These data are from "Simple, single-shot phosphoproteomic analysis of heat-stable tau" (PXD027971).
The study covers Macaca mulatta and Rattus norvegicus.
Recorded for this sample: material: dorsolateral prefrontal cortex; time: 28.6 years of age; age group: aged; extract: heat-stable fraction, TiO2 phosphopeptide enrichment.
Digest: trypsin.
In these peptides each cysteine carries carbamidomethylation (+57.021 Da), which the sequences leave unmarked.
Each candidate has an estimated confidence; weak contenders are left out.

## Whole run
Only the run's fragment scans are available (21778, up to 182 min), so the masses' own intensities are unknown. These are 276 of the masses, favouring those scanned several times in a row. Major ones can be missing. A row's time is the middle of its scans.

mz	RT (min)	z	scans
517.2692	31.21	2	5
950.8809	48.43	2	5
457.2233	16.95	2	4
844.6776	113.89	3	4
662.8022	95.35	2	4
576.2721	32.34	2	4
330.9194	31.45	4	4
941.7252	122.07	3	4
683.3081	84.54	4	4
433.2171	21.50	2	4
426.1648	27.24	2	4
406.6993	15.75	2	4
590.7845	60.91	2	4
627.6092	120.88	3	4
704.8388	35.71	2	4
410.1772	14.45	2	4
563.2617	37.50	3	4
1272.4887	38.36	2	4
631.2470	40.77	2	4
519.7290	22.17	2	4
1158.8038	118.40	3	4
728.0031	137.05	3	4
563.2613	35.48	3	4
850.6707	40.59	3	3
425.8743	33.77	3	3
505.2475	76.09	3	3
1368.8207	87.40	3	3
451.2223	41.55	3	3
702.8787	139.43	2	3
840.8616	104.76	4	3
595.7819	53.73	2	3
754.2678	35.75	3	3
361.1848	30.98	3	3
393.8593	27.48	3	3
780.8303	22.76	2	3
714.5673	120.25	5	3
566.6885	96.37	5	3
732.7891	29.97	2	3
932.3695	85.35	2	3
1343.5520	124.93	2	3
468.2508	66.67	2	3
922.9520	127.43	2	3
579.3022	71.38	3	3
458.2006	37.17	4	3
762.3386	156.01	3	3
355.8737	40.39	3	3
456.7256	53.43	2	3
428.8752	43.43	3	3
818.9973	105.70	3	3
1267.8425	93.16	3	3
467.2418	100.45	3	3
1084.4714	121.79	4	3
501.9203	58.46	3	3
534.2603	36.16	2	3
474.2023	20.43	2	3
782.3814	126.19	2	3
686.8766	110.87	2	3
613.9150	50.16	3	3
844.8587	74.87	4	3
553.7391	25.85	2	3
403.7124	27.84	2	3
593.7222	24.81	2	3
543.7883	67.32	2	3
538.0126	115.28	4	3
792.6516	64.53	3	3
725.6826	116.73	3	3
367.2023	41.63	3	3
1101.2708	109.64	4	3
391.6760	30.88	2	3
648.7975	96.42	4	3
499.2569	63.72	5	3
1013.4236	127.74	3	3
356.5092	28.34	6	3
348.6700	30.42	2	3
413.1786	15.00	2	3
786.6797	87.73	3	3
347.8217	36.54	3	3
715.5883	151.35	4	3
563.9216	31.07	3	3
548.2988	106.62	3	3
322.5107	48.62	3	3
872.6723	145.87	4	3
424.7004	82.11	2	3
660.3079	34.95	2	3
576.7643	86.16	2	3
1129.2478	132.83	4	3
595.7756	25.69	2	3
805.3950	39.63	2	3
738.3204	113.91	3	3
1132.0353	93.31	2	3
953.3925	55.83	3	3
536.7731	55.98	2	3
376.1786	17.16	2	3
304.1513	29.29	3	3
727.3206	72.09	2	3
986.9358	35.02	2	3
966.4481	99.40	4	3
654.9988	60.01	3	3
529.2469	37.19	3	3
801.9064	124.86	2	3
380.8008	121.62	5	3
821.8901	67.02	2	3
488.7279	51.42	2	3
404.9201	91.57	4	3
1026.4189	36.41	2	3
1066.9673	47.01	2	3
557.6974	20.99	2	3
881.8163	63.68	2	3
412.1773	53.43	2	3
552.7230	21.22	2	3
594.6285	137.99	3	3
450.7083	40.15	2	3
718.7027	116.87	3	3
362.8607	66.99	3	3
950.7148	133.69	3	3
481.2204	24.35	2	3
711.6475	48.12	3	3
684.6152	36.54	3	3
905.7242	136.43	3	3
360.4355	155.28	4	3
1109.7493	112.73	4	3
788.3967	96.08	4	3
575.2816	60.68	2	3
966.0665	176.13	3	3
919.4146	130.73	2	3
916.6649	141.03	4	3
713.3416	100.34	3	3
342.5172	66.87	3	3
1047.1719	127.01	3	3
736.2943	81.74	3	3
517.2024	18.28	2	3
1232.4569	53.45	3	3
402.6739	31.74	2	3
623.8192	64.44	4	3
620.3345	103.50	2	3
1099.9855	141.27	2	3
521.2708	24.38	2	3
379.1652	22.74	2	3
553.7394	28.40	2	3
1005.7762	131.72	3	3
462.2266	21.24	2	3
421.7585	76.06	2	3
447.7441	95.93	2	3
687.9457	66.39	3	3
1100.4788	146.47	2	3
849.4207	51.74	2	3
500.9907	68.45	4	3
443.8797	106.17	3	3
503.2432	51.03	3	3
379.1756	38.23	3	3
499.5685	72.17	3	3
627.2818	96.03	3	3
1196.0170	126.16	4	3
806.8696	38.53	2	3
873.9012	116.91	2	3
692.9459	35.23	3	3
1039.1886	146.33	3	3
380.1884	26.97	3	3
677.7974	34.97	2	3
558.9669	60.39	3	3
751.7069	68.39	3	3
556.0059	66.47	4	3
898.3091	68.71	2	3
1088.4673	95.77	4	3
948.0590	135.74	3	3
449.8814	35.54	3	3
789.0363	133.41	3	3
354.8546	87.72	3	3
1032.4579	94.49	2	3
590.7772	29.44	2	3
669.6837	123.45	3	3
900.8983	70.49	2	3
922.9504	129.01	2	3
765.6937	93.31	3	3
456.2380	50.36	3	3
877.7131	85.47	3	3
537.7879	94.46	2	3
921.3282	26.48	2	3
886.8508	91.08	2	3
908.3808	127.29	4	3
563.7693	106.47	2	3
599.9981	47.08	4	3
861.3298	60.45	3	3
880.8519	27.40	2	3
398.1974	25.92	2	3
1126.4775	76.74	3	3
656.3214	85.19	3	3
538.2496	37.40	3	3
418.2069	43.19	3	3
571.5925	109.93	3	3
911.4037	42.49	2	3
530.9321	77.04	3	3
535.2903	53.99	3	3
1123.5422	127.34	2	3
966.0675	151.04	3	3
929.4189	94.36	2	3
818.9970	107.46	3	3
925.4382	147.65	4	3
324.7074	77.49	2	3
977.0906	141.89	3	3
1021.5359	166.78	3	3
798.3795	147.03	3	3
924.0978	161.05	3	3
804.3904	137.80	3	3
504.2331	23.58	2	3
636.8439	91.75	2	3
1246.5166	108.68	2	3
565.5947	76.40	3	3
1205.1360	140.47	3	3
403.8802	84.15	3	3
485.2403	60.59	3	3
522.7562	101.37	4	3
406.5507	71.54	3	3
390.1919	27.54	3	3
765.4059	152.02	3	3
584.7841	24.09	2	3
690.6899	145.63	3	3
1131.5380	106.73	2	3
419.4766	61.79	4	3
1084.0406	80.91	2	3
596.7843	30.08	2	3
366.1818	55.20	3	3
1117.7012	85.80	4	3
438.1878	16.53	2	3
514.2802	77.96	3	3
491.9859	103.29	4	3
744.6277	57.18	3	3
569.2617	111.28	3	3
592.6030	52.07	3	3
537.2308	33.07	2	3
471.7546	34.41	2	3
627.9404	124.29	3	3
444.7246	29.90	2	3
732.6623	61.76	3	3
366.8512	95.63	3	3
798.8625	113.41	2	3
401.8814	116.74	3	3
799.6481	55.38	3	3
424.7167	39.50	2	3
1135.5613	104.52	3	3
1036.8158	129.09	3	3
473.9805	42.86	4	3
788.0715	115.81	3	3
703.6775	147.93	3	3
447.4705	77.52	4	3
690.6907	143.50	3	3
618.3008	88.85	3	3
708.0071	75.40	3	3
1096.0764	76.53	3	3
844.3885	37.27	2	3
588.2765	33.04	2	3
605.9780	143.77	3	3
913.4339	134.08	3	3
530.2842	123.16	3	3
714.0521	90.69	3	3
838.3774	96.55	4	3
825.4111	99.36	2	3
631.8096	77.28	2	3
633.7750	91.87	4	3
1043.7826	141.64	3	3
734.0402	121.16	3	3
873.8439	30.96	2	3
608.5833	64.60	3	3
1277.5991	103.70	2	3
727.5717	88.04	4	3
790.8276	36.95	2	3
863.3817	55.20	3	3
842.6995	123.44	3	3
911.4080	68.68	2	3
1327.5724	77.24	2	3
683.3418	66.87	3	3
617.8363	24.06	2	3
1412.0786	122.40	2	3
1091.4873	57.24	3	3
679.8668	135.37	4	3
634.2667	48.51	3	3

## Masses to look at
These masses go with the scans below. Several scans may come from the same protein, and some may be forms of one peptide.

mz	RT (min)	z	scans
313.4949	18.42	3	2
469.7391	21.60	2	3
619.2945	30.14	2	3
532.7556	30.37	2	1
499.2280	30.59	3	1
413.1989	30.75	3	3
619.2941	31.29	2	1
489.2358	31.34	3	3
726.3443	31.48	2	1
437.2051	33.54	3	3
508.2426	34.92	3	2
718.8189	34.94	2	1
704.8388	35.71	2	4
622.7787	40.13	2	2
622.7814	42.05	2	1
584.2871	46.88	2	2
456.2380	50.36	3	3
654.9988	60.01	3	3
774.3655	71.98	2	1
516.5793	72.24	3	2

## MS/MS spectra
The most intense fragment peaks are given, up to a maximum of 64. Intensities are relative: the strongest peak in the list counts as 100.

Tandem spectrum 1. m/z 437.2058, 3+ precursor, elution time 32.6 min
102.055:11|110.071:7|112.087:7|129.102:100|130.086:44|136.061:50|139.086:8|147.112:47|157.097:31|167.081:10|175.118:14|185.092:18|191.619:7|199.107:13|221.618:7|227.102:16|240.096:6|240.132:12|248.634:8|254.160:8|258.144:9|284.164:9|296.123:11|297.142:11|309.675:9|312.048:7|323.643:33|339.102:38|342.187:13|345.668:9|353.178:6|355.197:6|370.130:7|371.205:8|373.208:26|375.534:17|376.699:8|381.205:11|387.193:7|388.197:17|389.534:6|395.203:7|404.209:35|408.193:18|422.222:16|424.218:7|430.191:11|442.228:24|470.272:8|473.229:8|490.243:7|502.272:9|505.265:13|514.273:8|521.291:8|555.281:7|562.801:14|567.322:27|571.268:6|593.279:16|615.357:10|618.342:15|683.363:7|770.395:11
Annotated peaks:
mz,ion
147.112,y1
373.208,y3
408.193,y10^3+
185.092,b2
442.228,b4
221.618,b4^2+
571.268,b5
770.395,b7
129.102,y1-H2O
130.086,y1-NH3
258.144,y2-H2O
355.197,y3-H2O
514.273,y9-H3PO4^2+
562.801,y10-H3PO4^2+
167.081,b2-H2O
296.123,b3-H2O
424.218,b4-H2O
376.699,b7-H2O^2+
157.097,a2
102.055,E immonium
Candidate: SPEKEAKS[Phospho]PEK, probability 95%
From: Neurofilament heavy polypeptide (NEFH, A0A5F7ZGF5)

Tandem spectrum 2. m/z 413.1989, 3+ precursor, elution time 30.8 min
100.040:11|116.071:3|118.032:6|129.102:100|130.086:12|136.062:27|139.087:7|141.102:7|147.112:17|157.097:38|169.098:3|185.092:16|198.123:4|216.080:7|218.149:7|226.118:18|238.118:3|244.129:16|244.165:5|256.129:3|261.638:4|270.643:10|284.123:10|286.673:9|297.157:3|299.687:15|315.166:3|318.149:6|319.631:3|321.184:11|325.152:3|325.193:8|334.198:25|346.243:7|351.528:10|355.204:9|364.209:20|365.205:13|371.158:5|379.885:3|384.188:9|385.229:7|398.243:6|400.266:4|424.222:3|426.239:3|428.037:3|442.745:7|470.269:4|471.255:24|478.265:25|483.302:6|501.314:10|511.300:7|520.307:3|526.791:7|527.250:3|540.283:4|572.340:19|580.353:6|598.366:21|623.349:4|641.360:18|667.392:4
Annotated peaks:
mz,ion
147.112,y1
218.149,y2
346.243,y3
572.340,y5
286.673,y5^2+
527.250,y9^2+
384.188,y10^3+
185.092,b2
256.129,b3
371.158,b4
129.102,y1-H2O
130.086,y1-NH3
641.360,y6-H3PO4
321.184,y6-H3PO4^2+
385.229,y7-H3PO4^2+
442.745,y8-H3PO4^2+
478.265,y9-H3PO4^2+
526.791,y10-H3PO4^2+
238.118,b3-H2O
157.097,a2
284.123,PAD internal
315.166,ADK internal
Candidate: SPADKS[Phospho]PEKAK, probability 99%
From: Neurofilament heavy polypeptide (NEFH, A0A5F7ZGF5)

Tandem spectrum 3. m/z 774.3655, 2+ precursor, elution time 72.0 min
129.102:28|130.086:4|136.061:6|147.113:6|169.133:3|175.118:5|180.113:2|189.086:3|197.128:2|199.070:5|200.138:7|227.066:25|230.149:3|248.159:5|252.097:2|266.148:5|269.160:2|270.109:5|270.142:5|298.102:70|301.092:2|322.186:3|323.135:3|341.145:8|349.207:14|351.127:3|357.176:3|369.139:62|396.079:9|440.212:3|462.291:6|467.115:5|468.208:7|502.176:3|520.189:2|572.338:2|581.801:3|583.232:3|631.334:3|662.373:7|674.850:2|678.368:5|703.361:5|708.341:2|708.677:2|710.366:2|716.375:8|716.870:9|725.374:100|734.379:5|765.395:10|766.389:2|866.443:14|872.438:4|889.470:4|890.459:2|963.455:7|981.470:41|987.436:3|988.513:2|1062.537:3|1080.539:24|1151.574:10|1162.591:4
Annotated peaks:
mz,ion
175.118,y1
322.186,y2
662.373,y5
987.436,y8
189.086,b2
1162.591,y11-H3PO4
581.801,y11-H3PO4^2+
631.334,y12-H3PO4^2+
674.850,y13-H3PO4^2+
270.142,b3-H2O
357.176,b4-H2O
725.374,parent-H3PO4^2+
Candidate: TSVSSVSAS[Phospho]PSRFR, probability 75% or TSVSSVS[Phospho]ASPSRFR, probability 10%
Positional isomers that this scan does not fully resolve.
From: Neurofilament heavy polypeptide (NEFH, A0A5F7ZGF5)

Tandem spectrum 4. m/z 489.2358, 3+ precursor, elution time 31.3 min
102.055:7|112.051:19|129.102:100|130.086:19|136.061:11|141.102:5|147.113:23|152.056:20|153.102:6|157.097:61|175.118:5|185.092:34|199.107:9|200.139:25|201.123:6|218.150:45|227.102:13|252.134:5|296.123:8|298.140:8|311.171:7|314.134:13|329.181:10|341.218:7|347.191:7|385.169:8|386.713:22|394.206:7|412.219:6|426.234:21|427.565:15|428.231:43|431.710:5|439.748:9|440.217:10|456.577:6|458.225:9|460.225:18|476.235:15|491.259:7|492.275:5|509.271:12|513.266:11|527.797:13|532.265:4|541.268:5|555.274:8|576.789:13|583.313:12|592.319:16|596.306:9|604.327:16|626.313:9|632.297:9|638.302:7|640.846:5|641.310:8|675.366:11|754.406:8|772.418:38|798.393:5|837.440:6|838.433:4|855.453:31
Annotated peaks:
mz,ion
147.113,y1
218.150,y2
347.191,y3
476.235,y4
604.327,y5
675.366,y6
772.418,y7
386.713,y7^2+
541.268,y9^2+
576.789,y10^2+
641.310,y11^2+
460.225,y12^3+
185.092,b2
314.134,b3
385.169,b4
513.266,b5
129.102,y1-H2O
130.086,y1-NH3
200.139,y2-H2O
201.123,y2-NH3
329.181,y3-H2O
458.225,y4-H2O
754.406,y7-H2O
855.453,y8-H3PO4
428.231,y8-H3PO4^2+
492.275,y9-H3PO4^2+
532.265,y9-H2O^2+
527.797,y10-H3PO4^2+
592.319,y11-H3PO4^2+
632.297,y11-H2O^2+
640.846,y12-H3PO4^2+
296.123,b3-H2O
596.306,b6-H3PO4
157.097,a2
456.577,parent-H3PO4^3+
199.107,PE-CO internal
227.102,PE internal
298.140,PEA internal
426.234,PEAK internal
555.274,PAKEE internal
626.313,PAKEEA internal
102.055,E immonium
Candidate: SPEAKT[Phospho]PAKEEAK, probability 99%
From: Neurofilament heavy polypeptide (NEFH, A0A5F7ZGF5)

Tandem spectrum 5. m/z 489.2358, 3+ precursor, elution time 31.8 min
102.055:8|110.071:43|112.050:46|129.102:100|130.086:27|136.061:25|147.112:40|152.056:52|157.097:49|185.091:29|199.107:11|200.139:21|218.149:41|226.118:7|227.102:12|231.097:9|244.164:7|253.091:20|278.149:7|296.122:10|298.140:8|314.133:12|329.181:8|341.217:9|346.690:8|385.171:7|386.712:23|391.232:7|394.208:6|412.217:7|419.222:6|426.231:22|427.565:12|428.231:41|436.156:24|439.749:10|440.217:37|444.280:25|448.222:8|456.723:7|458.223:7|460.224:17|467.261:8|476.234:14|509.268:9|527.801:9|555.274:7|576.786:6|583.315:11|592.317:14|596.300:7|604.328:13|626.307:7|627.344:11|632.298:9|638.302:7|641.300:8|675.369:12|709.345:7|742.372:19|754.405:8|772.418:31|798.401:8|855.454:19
Same precursor as scan 4. Recurring here: that scan's y4, y5, y6, y7, y7^2+, y10^2+, y11^2+ and y12^3+.
Annotated peaks:
mz,ion
147.112,y1
218.149,y2
476.234,y4
604.328,y5
675.369,y6
772.418,y7
386.712,y7^2+
576.786,y10^2+
641.300,y11^2+
460.224,y12^3+
185.091,b2
314.133,b3
385.171,b4
129.102,y1-H2O
130.086,y1-NH3
200.139,y2-H2O
329.181,y3-H2O
458.223,y4-H2O
754.405,y7-H2O
855.454,y8-H3PO4
428.231,y8-H3PO4^2+
527.801,y10-H3PO4^2+
592.317,y11-H3PO4^2+
632.298,y11-H2O^2+
296.122,b3-H2O
596.300,b6-H3PO4
157.097,a2
298.140,PEA internal
426.231,PEAK internal
555.274,PAKEE internal
102.055,E immonium
Candidate: SPEAKT[Phospho]PAKEEAK, probability 99%
From: Neurofilament heavy polypeptide (NEFH, A0A5F7ZGF5)

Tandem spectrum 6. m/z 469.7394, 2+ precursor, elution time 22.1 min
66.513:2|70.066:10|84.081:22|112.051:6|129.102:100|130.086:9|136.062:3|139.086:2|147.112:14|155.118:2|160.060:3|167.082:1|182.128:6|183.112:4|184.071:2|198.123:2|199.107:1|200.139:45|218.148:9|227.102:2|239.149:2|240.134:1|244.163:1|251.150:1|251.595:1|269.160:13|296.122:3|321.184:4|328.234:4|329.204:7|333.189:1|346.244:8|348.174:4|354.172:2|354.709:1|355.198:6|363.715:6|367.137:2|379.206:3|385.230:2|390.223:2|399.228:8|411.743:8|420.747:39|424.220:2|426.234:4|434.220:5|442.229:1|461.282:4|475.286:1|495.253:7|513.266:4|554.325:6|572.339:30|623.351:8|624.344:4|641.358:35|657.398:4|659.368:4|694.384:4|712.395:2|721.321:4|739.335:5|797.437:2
Annotated peaks:
mz,ion
147.112,y1
218.148,y2
346.244,y3
475.286,y4
572.339,y5
739.335,y6
434.220,y7^2+
200.139,b2
367.137,b3
721.321,b6
129.102,y1-H2O
130.086,y1-NH3
328.234,y3-H2O
554.325,y5-H2O
641.358,y6-H3PO4
321.184,y6-H3PO4^2+
385.230,y7-H3PO4^2+
182.128,b2-H2O
183.112,b2-NH3
269.160,b3-H3PO4
495.253,b5-H3PO4
623.351,b6-H3PO4
694.384,b7-H3PO4
420.747,parent-H3PO4^2+
199.107,PE-CO internal
227.102,PE internal
355.198,PEK internal
426.234,PEKA internal
70.066,P immonium
84.081,K-NH3 immonium
Candidate: AKS[Phospho]PEKAK, probability 99%
From: Neurofilament heavy polypeptide (NEFH, A0A5F7ZGF5)

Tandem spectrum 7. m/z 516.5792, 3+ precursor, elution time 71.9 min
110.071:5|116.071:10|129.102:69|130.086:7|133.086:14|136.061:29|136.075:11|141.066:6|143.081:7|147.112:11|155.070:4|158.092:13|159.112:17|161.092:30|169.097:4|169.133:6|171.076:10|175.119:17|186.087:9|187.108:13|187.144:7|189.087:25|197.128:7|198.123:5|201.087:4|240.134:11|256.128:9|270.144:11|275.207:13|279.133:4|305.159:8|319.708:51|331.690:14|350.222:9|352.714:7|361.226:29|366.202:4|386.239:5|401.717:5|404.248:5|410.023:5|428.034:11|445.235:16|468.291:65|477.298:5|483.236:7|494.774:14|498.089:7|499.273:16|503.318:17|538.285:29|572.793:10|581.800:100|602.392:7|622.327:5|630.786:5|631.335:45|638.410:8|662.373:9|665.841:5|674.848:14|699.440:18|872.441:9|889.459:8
Annotated peaks:
mz,ion
175.119,y1
662.373,y5
331.690,y5^2+
630.786,y11^2+
189.087,b2
158.092,y1-NH3
305.159,y2-NH3
366.202,y6-H3PO4^2+
401.717,y7-H3PO4^2+
889.459,y8-H3PO4
445.235,y8-H3PO4^2+
494.774,y9-H3PO4^2+
538.285,y10-H3PO4^2+
581.800,y11-H3PO4^2+
631.335,y12-H3PO4^2+
674.848,y13-H3PO4^2+
171.076,b2-H2O
270.144,b3-H2O
161.092,a2
Candidate: TSVSSVSAS[Phospho]PSRFR, probability 98%
From: Neurofilament heavy polypeptide (NEFH, A0A5F7ZGF5)

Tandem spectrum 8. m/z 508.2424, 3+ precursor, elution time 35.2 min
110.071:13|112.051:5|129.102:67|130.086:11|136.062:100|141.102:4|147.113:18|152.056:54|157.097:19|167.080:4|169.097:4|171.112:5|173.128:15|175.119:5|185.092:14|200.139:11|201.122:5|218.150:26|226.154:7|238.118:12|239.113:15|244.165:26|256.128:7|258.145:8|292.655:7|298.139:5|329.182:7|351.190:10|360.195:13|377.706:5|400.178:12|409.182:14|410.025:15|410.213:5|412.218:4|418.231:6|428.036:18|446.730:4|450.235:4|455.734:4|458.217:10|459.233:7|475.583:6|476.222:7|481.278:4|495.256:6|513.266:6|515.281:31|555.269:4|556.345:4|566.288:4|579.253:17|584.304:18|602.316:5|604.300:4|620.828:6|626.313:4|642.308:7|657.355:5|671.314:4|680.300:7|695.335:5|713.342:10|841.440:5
Annotated peaks:
mz,ion
147.113,y1
218.150,y2
418.231,y4
515.281,y5
258.145,y5^2+
185.092,b2
256.128,b3
513.266,b5
642.308,b6
713.342,b7
841.440,b8
129.102,y1-H2O
130.086,y1-NH3
200.139,y2-H2O
201.122,y2-NH3
329.182,y3-H2O
584.304,y6-H3PO4
292.655,y6-H3PO4^2+
620.828,y12-H3PO4^2+
167.080,b2-H2O
238.118,b3-H2O
495.256,b5-H2O
695.335,b7-H2O
412.218,b8-H2O^2+
455.734,b9-H3PO4^2+
604.300,b12-H3PO4^2+
680.300,b13-NH3^2+
157.097,a2
475.583,parent-H3PO4^3+
298.139,PAE internal
626.313,PAKEEA internal
Candidate: SPAKEEAKS[Phospho]PAEAK, probability 99%
From: Neurofilament heavy polypeptide (NEFH, A0A5F7ZGF5)

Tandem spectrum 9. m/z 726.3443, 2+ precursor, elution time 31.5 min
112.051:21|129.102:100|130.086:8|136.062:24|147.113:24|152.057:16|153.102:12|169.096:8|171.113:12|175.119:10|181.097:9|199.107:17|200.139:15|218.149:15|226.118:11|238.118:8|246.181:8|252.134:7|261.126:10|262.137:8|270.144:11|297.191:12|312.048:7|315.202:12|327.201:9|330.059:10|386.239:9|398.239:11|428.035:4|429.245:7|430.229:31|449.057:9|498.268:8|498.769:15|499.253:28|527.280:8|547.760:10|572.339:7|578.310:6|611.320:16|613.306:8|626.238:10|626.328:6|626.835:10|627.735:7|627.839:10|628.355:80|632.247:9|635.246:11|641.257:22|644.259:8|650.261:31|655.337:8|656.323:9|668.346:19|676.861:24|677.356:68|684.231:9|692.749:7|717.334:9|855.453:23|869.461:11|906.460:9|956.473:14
Annotated peaks:
mz,ion
147.113,y1
262.137,y2
430.229,y4
199.107,b2
270.144,b3
398.239,b4
527.280,b5
656.323,b6
855.453,b8
129.102,y1-H2O
130.086,y1-NH3
499.253,y5-H3PO4
956.473,y9-H3PO4
626.835,y12-H3PO4^2+
181.097,b2-H2O
252.134,b3-H2O
171.113,a2
677.356,parent-H3PO4^2+
717.334,parent-H2O^2+
297.191,PAK internal
Candidate: TPAKEEAKS[Phospho]PADK, probability 99%
From: Neurofilament heavy polypeptide (NEFH, A0A5F7ZGF5)

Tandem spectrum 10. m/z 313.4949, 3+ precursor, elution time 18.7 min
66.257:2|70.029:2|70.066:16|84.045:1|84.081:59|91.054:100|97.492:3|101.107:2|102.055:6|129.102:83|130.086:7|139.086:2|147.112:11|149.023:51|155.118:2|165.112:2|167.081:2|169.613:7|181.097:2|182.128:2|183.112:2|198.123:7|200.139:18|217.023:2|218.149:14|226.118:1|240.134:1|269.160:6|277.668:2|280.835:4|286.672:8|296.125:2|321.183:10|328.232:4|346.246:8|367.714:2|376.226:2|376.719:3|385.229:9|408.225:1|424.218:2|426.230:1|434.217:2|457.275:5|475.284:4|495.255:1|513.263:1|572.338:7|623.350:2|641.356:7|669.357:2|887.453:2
The same neutral mass as scan 6, in a different charge state, but 3 min earlier. Recurring here: that scan's b2, y1, y2, y3, y4, y5 and y7^2+.
Annotated peaks:
mz,ion
147.112,y1
218.149,y2
346.246,y3
475.284,y4
572.338,y5
286.672,y5^2+
434.217,y7^2+
200.139,b2
129.102,y1-H2O
130.086,y1-NH3
328.232,y3-H2O
165.112,y3-NH3^2+
457.275,y4-H2O
277.668,y5-H2O^2+
641.356,y6-H3PO4
321.183,y6-H3PO4^2+
385.229,y7-H3PO4^2+
182.128,b2-H2O
183.112,b2-NH3
269.160,b3-H3PO4
495.255,b5-H3PO4
623.350,b6-H3PO4
280.835,parent-H3PO4^3+
426.230,PEKA internal
70.066,P immonium
84.045,E-H2O immonium
84.081,K-NH3 immonium
101.107,K immonium
102.055,E immonium
Candidate: AKS[Phospho]PEKAK, probability 99%
From: Neurofilament heavy polypeptide (NEFH, A0A5F7ZGF5)

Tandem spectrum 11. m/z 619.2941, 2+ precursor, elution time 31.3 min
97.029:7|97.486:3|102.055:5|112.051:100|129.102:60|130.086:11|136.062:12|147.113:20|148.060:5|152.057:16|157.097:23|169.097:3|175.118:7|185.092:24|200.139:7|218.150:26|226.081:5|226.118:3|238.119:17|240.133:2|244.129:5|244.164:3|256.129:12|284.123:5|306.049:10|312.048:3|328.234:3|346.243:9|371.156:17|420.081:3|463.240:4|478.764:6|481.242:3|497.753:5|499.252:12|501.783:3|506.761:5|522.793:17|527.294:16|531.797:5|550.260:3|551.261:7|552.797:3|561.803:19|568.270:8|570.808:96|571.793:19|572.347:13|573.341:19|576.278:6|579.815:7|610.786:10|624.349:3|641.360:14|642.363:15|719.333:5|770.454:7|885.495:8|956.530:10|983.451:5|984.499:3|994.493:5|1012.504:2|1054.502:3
The same neutral mass as scan 2, in a different charge state. Recurring here: scan 2's b2, b3, b4, y1, y2 and y3.
Annotated peaks:
mz,ion
147.113,y1
218.150,y2
346.243,y3
185.092,b2
256.129,b3
371.156,b4
499.252,b5
129.102,y1-H2O
130.086,y1-NH3
200.139,y2-H2O
328.234,y3-H2O
641.360,y6-H3PO4
238.119,b3-H2O
481.242,b5-H2O
568.270,b6-H3PO4
157.097,a2
610.786,parent-NH3^2+
284.123,PAD internal
102.055,E immonium
Candidate: SPADKS[Phospho]PEKAK, probability 98%
From: Neurofilament heavy polypeptide (NEFH, A0A5F7ZGF5)

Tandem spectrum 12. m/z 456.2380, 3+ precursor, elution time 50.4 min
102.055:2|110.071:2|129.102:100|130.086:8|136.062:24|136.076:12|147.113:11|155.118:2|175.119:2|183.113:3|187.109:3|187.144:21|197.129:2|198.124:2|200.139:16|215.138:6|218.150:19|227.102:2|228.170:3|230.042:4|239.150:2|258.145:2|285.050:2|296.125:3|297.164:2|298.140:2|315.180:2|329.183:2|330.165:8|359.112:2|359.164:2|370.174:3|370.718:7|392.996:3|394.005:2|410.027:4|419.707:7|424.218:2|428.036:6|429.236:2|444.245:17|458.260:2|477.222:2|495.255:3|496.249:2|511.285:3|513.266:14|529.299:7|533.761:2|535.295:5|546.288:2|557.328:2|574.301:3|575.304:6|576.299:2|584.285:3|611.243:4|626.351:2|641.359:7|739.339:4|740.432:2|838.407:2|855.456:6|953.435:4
Annotated peaks:
mz,ion
147.113,y1
218.150,y2
444.245,y4
611.243,y5
739.339,y6
370.174,y6^2+
838.407,y7
419.707,y7^2+
953.435,y8
477.222,y8^2+
533.761,y9^2+
584.285,y10^2+
200.139,b2
529.299,b5
129.102,y1-H2O
130.086,y1-NH3
329.183,y3-H2O
330.165,y3-NH3
513.266,y5-H3PO4
641.359,y6-H3PO4
740.432,y7-H3PO4
370.718,y7-H3PO4^2+
855.456,y8-H3PO4
535.295,y10-H3PO4^2+
183.113,b2-NH3
511.285,b5-H2O
298.140,PEA internal
429.236,TLDV internal
458.260,KTLD internal
102.055,E immonium
Candidate: AKTLDVKS[Phospho]PEAK, probability 99%
From: Neurofilament heavy polypeptide (NEFH, A0A5F7ZGF5)

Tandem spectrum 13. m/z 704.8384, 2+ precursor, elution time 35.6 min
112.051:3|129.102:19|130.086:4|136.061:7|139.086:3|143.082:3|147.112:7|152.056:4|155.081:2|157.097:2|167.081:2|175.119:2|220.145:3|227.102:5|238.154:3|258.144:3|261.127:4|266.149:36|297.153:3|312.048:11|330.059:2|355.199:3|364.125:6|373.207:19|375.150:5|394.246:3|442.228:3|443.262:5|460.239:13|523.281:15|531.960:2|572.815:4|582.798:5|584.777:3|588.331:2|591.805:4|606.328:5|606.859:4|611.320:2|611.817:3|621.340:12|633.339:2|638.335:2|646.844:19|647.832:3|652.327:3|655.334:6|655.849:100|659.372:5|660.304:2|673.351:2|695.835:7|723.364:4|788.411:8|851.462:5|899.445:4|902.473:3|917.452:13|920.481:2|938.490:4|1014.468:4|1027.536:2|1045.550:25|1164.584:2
Annotated peaks:
mz,ion
147.112,y1
373.207,y3
460.239,y4
588.331,y5
659.372,y6
788.411,y7
917.452,y8
1045.550,y9
523.281,y9^2+
572.815,y10^2+
621.340,y11^2+
364.125,b3
129.102,y1-H2O
130.086,y1-NH3
258.144,y2-H2O
355.199,y3-H2O
442.228,y4-H2O
899.445,y8-H2O
1027.536,y9-H2O
167.081,b2-H3PO4
266.149,b3-H3PO4
394.246,b4-H3PO4
652.327,b6-H3PO4
723.364,b7-H3PO4
851.462,b8-H3PO4
938.490,b9-H3PO4
1164.584,b11-H3PO4
582.798,b11-H3PO4^2+
655.849,parent-H3PO4^2+
695.835,parent-H2O^2+
227.102,PE internal
Candidate: S[Phospho]PVKEEAKSPEK, probability 99%
From: Neurofilament heavy polypeptide (NEFH, A0A5F7ZGF5)

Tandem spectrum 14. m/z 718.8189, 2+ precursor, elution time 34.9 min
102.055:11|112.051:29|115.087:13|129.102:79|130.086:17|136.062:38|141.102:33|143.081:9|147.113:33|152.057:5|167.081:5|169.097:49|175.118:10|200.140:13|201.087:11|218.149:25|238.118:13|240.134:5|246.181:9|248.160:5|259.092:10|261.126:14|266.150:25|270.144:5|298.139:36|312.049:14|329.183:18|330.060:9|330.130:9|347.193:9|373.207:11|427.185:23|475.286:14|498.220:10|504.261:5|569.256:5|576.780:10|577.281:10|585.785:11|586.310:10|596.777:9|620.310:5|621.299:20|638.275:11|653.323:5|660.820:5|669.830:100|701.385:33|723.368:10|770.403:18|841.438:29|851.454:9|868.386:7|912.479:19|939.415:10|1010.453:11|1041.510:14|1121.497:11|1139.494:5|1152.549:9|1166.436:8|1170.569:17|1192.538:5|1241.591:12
Annotated peaks:
mz,ion
147.113,y1
218.149,y2
347.193,y3
475.286,y4
701.385,y6
868.386,y7
939.415,y8
1010.453,y9
1139.494,y10
169.097,b2
298.139,b3
427.185,b4
498.220,b5
569.256,b6
129.102,y1-H2O
130.086,y1-NH3
200.140,y2-H2O
329.183,y3-H2O
586.310,y5-H2O
770.403,y7-H3PO4
841.438,y8-H3PO4
912.479,y9-H3PO4
1041.510,y10-H3PO4
1170.569,y11-H3PO4
585.785,y11-H3PO4^2+
1241.591,y12-H3PO4
621.299,y12-H3PO4^2+
638.275,b7-H3PO4
1121.497,b11-H3PO4
1192.538,b12-H3PO4
596.777,b12-H3PO4^2+
141.102,a2
270.144,a3
669.830,parent-H3PO4^2+
115.087,AA-CO internal
143.081,AA internal
201.087,AE internal
259.092,EE internal
330.130,AEE internal
102.055,E immonium
Candidate: PAEEAAS[Phospho]PEKEAK, probability 99%
From: Neurofilament heavy polypeptide (NEFH, A0A5F7ZGF5)

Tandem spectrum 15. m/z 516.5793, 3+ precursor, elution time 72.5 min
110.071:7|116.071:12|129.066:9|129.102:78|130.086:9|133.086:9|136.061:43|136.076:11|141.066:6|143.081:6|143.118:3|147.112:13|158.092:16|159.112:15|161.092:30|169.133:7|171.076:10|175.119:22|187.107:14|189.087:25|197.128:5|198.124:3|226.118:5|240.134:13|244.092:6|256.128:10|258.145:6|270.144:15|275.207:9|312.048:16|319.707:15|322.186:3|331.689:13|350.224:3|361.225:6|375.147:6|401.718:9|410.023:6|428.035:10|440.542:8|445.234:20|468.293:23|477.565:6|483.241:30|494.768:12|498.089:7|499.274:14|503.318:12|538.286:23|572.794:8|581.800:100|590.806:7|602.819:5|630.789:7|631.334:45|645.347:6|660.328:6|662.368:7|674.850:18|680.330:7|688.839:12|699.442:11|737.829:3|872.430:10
Same precursor as scan 7. The peaks in common include scan 7's b2, y1, y5, y5^2+ and y11^2+.
Annotated peaks:
mz,ion
175.119,y1
322.186,y2
662.368,y5
331.689,y5^2+
630.789,y11^2+
189.087,b2
158.092,y1-NH3
645.347,y5-NH3
401.718,y7-H3PO4^2+
445.234,y8-H3PO4^2+
494.768,y9-H3PO4^2+
538.286,y10-H3PO4^2+
581.800,y11-H3PO4^2+
631.334,y12-H3PO4^2+
674.850,y13-H3PO4^2+
171.076,b2-H2O
270.144,b3-H2O
161.092,a2
159.112,SV-CO internal
187.107,SV internal
240.134,VSA-H2O internal
258.145,VSA internal
Candidate: TSVSSVSAS[Phospho]PSRFR, probability 90% or TSVSSVS[Phospho]ASPSRFR, probability 10%
Positional isomers that this scan does not fully resolve.
From: Neurofilament heavy polypeptide (NEFH, A0A5F7ZGF5)

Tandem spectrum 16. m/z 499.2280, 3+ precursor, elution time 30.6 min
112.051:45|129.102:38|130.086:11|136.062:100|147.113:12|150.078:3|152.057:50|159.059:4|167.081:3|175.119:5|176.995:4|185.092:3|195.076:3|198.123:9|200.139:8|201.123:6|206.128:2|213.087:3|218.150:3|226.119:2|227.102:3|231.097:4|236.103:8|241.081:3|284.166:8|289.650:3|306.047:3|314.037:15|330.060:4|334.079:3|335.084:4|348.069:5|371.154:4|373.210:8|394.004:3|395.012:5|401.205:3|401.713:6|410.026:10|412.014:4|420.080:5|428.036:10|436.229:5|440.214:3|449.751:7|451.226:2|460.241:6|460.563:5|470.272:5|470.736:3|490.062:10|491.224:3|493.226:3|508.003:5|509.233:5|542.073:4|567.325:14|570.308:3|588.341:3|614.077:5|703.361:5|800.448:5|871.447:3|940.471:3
Annotated peaks:
mz,ion
147.113,y1
373.210,y3
460.241,y4
588.341,y5
703.361,y6
871.447,y8
436.229,y8^2+
129.102,y1-H2O
130.086,y1-NH3
940.471,y9-H3PO4
470.736,y9-H3PO4^2+
570.308,y11-H3PO4^2+
241.081,b2-H2O
440.214,b4-H2O
231.097,a2
493.226,parent-H2O^3+
Candidate: EEAKS[Phospho]PADKSPEK, probability 90%
From: Neurofilament heavy polypeptide (NEFH, A0A5F7ZGF5)

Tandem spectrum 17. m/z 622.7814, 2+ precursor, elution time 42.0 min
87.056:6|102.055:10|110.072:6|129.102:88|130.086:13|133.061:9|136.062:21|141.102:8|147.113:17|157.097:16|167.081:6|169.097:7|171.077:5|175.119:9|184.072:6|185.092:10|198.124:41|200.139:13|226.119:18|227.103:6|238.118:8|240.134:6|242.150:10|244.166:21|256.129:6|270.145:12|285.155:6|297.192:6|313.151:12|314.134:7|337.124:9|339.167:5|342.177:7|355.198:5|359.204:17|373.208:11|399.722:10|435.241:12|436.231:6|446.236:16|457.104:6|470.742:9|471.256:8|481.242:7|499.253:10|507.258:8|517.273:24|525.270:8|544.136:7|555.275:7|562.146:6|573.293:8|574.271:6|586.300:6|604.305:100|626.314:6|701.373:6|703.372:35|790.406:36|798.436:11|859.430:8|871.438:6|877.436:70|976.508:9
Annotated peaks:
mz,ion
175.119,y1
359.204,y3
446.236,y4
517.273,y5
604.305,y6
703.372,y7
790.406,y8
877.436,y9
976.508,y10
342.177,y3-NH3
586.300,y6-H2O
859.430,y9-H2O
171.077,b2-H3PO4
270.145,b3-H3PO4
238.118,ASP-H2O internal
256.129,ASP internal
373.208,VSSV internal
Candidate: TS[Phospho]VSSVSASPSR, probability 85% or T[Phospho]SVSSVSASPSR, probability 15%
Positional isomers that this scan does not fully resolve.
From: Neurofilament heavy polypeptide (NEFH, A0A5F7ZGF5)

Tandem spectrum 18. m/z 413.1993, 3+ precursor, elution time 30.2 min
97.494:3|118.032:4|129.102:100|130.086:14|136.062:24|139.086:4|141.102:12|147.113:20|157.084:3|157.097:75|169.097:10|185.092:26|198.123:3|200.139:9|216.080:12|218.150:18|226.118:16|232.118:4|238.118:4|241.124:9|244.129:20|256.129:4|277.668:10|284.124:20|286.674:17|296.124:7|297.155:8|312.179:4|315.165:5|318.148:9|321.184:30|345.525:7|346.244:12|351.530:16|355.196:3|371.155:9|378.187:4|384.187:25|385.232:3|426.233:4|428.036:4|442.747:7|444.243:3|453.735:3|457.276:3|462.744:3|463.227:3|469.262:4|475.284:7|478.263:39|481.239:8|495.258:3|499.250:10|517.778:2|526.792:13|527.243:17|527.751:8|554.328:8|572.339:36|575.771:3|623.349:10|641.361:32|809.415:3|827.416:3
Same precursor as scan 2. Recurring here: scan 2's b3, b4, y1, y2, y3, y5, y5^2+ and y10^3+.
Annotated peaks:
mz,ion
147.113,y1
218.150,y2
346.244,y3
475.284,y4
572.339,y5
286.674,y5^2+
384.187,y10^3+
185.092,b2
256.129,b3
371.155,b4
499.250,b5
129.102,y1-H2O
130.086,y1-NH3
200.139,y2-H2O
457.276,y4-H2O
554.328,y5-H2O
277.668,y5-H2O^2+
641.361,y6-H3PO4
321.184,y6-H3PO4^2+
385.232,y7-H3PO4^2+
442.747,y8-H3PO4^2+
478.263,y9-H3PO4^2+
526.792,y10-H3PO4^2+
238.118,b3-H2O
481.239,b5-H2O
241.124,b5-H2O^2+
157.097,a2
141.102,PA-CO internal
169.097,PA internal
244.129,DK internal
284.124,PAD internal
315.165,ADK internal
355.196,PEK internal
426.233,PEKA internal
Candidate: SPADKS[Phospho]PEKAK, probability 99%
From: Neurofilament heavy polypeptide (NEFH, A0A5F7ZGF5)

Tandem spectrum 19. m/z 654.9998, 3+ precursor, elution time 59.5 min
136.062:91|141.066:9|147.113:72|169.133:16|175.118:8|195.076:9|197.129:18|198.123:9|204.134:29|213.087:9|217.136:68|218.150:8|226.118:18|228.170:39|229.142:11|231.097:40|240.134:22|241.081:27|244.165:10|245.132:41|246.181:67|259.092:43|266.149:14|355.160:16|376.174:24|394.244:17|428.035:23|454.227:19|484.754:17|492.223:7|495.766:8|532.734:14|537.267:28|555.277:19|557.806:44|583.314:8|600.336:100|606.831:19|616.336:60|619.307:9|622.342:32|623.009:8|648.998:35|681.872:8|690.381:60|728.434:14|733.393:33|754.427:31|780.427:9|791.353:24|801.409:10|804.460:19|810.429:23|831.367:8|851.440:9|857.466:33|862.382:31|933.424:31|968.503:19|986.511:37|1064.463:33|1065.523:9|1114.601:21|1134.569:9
Annotated peaks:
mz,ion
147.113,y1
246.181,y2
600.336,y5
728.434,y6
857.466,y7
986.511,y8
1114.601,y9
557.806,y9^2+
259.092,b2
228.170,y2-H2O
583.314,y5-NH3
968.503,y8-H2O
484.754,y8-H2O^2+
690.381,y12-H3PO4^2+
754.427,y13-H3PO4^2+
241.081,b2-H2O
555.277,b5-H3PO4
831.367,b7-H2O
681.872,b12-H3PO4^2+
810.429,b14-H3PO4^2+
231.097,a2
622.342,parent-H3PO4^3+
648.998,parent-H2O^3+
169.133,PV-CO internal
197.129,PV internal
198.123,PQ-CO internal
226.118,PQ internal
355.160,PQE internal
454.227,PQEV internal
492.223,VKS[Phospho]P internal
Candidate: EEVKS[Phospho]PVKEEKPQEVK, probability 99%
From: Neurofilament heavy polypeptide (NEFH, A0A5F7ZGF5)

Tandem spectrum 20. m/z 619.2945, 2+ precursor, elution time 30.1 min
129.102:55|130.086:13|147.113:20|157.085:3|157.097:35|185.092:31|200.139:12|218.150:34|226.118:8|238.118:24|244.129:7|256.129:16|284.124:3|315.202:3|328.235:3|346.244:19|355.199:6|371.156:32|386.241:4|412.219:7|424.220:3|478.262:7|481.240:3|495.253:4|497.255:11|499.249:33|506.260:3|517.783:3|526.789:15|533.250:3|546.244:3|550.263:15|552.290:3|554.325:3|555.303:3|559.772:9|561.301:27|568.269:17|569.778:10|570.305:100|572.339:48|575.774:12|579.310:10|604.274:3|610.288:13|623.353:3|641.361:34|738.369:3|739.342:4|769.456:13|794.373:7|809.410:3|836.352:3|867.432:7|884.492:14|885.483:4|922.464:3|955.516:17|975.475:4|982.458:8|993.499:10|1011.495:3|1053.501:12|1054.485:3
The same neutral mass as scan 2, at another charge. Recurring here: scan 2's b2, b3, b4, y1, y2, y3 and y5.
Annotated peaks:
mz,ion
147.113,y1
218.150,y2
346.244,y3
572.339,y5
739.342,y6
867.432,y7
982.458,y8
1053.501,y9
575.774,y10^2+
185.092,b2
256.129,b3
371.156,b4
499.249,b5
546.244,b10^2+
129.102,y1-H2O
130.086,y1-NH3
200.139,y2-H2O
328.235,y3-H2O
554.325,y5-H2O
641.361,y6-H3PO4
769.456,y7-H3PO4
955.516,y9-H3PO4
478.262,y9-H3PO4^2+
526.789,y10-H3PO4^2+
238.118,b3-H2O
481.240,b5-H2O
568.269,b6-H3PO4
794.373,b8-H3PO4
922.464,b9-H3PO4
993.499,b10-H3PO4
497.255,b10-H3PO4^2+
157.097,a2
570.305,parent-H3PO4^2+
610.288,parent-H2O^2+
244.129,DK internal
284.124,PAD internal
355.199,PEK internal
412.219,PADK internal
Candidate: SPADKS[Phospho]PEKAK, probability 99%
From: Neurofilament heavy polypeptide (NEFH, A0A5F7ZGF5)

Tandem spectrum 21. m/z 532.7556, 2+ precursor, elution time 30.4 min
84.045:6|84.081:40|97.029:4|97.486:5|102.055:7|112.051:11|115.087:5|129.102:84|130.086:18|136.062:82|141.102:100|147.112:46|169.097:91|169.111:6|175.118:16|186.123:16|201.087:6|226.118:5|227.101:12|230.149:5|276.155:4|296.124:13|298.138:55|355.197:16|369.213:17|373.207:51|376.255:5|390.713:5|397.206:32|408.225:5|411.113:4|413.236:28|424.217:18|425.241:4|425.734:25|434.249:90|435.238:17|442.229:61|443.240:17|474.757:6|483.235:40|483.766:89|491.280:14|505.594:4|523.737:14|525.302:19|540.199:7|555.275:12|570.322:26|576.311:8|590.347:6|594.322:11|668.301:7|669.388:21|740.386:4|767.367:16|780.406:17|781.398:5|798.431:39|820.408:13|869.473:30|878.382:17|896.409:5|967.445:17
Annotated peaks:
mz,ion
147.112,y1
276.155,y2
373.207,y3
540.199,y4
668.301,y5
767.367,y6
896.409,y7
967.445,y8
169.097,b2
298.138,b3
397.206,b4
525.302,b5
129.102,y1-H2O
130.086,y1-NH3
355.197,y3-H2O
442.229,y4-H3PO4
570.322,y5-H3PO4
669.388,y6-H3PO4
798.431,y7-H3PO4
869.473,y8-H3PO4
435.238,y8-H3PO4^2+
594.322,b6-H3PO4
141.102,a2
369.213,a4
483.766,parent-H3PO4^2+
201.087,AE internal
227.101,PE internal
84.045,E-H2O immonium
84.081,K-NH3 immonium
102.055,E immonium
Candidate: PAEVKS[Phospho]PEK, probability 99%
From: Neurofilament heavy polypeptide (NEFH, A0A5F7ZGF5)

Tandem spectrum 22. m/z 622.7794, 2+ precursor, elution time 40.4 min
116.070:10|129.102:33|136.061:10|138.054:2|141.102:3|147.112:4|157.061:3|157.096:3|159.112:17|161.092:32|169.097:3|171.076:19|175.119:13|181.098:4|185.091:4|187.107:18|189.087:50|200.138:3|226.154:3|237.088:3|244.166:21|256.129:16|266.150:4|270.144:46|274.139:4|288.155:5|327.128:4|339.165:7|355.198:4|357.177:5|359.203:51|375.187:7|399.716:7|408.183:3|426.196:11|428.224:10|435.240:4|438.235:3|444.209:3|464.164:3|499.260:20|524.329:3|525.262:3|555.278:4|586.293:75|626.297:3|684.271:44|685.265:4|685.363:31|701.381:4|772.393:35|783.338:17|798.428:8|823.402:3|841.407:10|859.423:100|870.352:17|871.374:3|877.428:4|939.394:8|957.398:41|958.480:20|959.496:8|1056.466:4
Compared with scan 7, this peptide measures about 303.17 Da lighter. The peaks in common include scan 7's b2 and y1. Moved by the same mass: that scan's y5 to 359.203 (y3 here).
Annotated peaks:
mz,ion
175.119,y1
359.203,y3
684.271,y6
783.338,y7
957.398,y9
1056.466,y10
189.087,b2
288.155,b3
375.187,b4
428.224,y4-H3PO4
499.260,y5-H3PO4
586.293,y6-H3PO4
685.363,y7-H3PO4
772.393,y8-H3PO4
859.423,y9-H3PO4
939.394,y9-H2O
171.076,b2-H2O
270.144,b3-H2O
357.177,b4-H2O
444.209,b5-H2O
161.092,a2
157.096,PS-CO internal
159.112,SV-CO internal
169.097,SV-H2O internal
185.091,PS internal
187.107,SV internal
256.129,SVS-H2O internal
274.139,SVS internal
Candidate: TSVSSVSAS[Phospho]PSR, probability 99%
From: Neurofilament heavy polypeptide (NEFH, A0A5F7ZGF5)

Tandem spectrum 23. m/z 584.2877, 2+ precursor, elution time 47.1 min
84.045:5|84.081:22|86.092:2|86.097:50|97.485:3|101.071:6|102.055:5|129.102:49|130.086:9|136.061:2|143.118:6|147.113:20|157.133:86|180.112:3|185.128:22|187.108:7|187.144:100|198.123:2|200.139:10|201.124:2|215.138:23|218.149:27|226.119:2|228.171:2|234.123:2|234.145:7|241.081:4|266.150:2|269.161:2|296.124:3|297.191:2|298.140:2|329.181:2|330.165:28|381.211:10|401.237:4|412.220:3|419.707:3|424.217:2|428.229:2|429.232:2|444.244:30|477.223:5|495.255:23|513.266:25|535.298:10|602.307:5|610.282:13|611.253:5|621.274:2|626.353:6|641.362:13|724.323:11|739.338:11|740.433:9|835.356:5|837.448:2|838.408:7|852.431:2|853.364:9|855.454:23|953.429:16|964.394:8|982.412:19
Relative to scan 12, this peptide measures about 199.13 Da lighter. The peaks in common include that scan's y1, y2, y4, y6, y7, y7^2+, y8 and y8^2+. Shifted by that mass: scan 12's b5 to 330.165 (b3 here).
Annotated peaks:
mz,ion
147.113,y1
218.149,y2
444.244,y4
739.338,y6
838.408,y7
419.707,y7^2+
953.429,y8
477.223,y8^2+
215.138,b2
330.165,b3
429.232,b4
724.323,b6
129.102,y1-H2O
130.086,y1-NH3
200.139,y2-H2O
201.124,y2-NH3
329.181,y3-H2O
513.266,y5-H3PO4
641.362,y6-H3PO4
740.433,y7-H3PO4
855.454,y8-H3PO4
428.229,y8-H3PO4^2+
626.353,b6-H3PO4
187.144,a2
401.237,a4
535.298,parent-H3PO4^2+
228.171,VK internal
298.140,PEA internal
84.045,E-H2O immonium
84.081,K-NH3 immonium
86.097,L/I immonium
102.055,E immonium
Candidate: TLDVKS[Phospho]PEAK, probability 99%
From: Neurofilament heavy polypeptide (NEFH, A0A5F7ZGF5)

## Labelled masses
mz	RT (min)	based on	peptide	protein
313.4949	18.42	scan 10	AKS[Phospho]PEKAK	NEFH
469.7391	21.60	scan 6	AKS[Phospho]PEKAK	NEFH
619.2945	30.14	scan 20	SPADKS[Phospho]PEKAK	NEFH
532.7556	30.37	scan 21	PAEVKS[Phospho]PEK	NEFH
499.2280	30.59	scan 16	EEAKS[Phospho]PADKSPEK	NEFH
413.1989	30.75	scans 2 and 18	SPADKS[Phospho]PEKAK	NEFH
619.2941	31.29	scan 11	SPADKS[Phospho]PEKAK	NEFH
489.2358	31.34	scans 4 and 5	SPEAKT[Phospho]PAKEEAK	NEFH
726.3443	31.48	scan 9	TPAKEEAKS[Phospho]PADK	NEFH
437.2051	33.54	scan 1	SPEKEAKS[Phospho]PEK	NEFH
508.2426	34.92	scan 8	SPAKEEAKS[Phospho]PAEAK	NEFH
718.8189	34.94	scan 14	PAEEAAS[Phospho]PEKEAK	NEFH
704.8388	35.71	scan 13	S[Phospho]PVKEEAKSPEK	NEFH
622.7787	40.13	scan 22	TSVSSVSAS[Phospho]PSR	NEFH
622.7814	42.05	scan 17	TS[Phospho]VSSVSASPSR (site uncertain)	NEFH
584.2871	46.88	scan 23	TLDVKS[Phospho]PEAK	NEFH
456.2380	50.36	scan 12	AKTLDVKS[Phospho]PEAK	NEFH
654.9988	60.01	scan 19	EEVKS[Phospho]PVKEEKPQEVK	NEFH
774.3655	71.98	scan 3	TSVSSVSAS[Phospho]PSRFR (site uncertain)	NEFH
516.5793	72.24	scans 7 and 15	TSVSSVSAS[Phospho]PSRFR	NEFH

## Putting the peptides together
- Scans 1, 2, 3, 4, 5, 6, 7, 8, 9, 10, 11, 12, 13, 14, 15, 16, 17, 18, 19, 20, 21, 22 and 23: 15 peptides of Neurofilament heavy polypeptide (NEFH, A0A5F7ZGF5). These scans cover residues 53-66, 505-517, 541-549, 552-565, 598-605, 640-650, 653-664, 753-783 and 815-830 of its 1017 residues.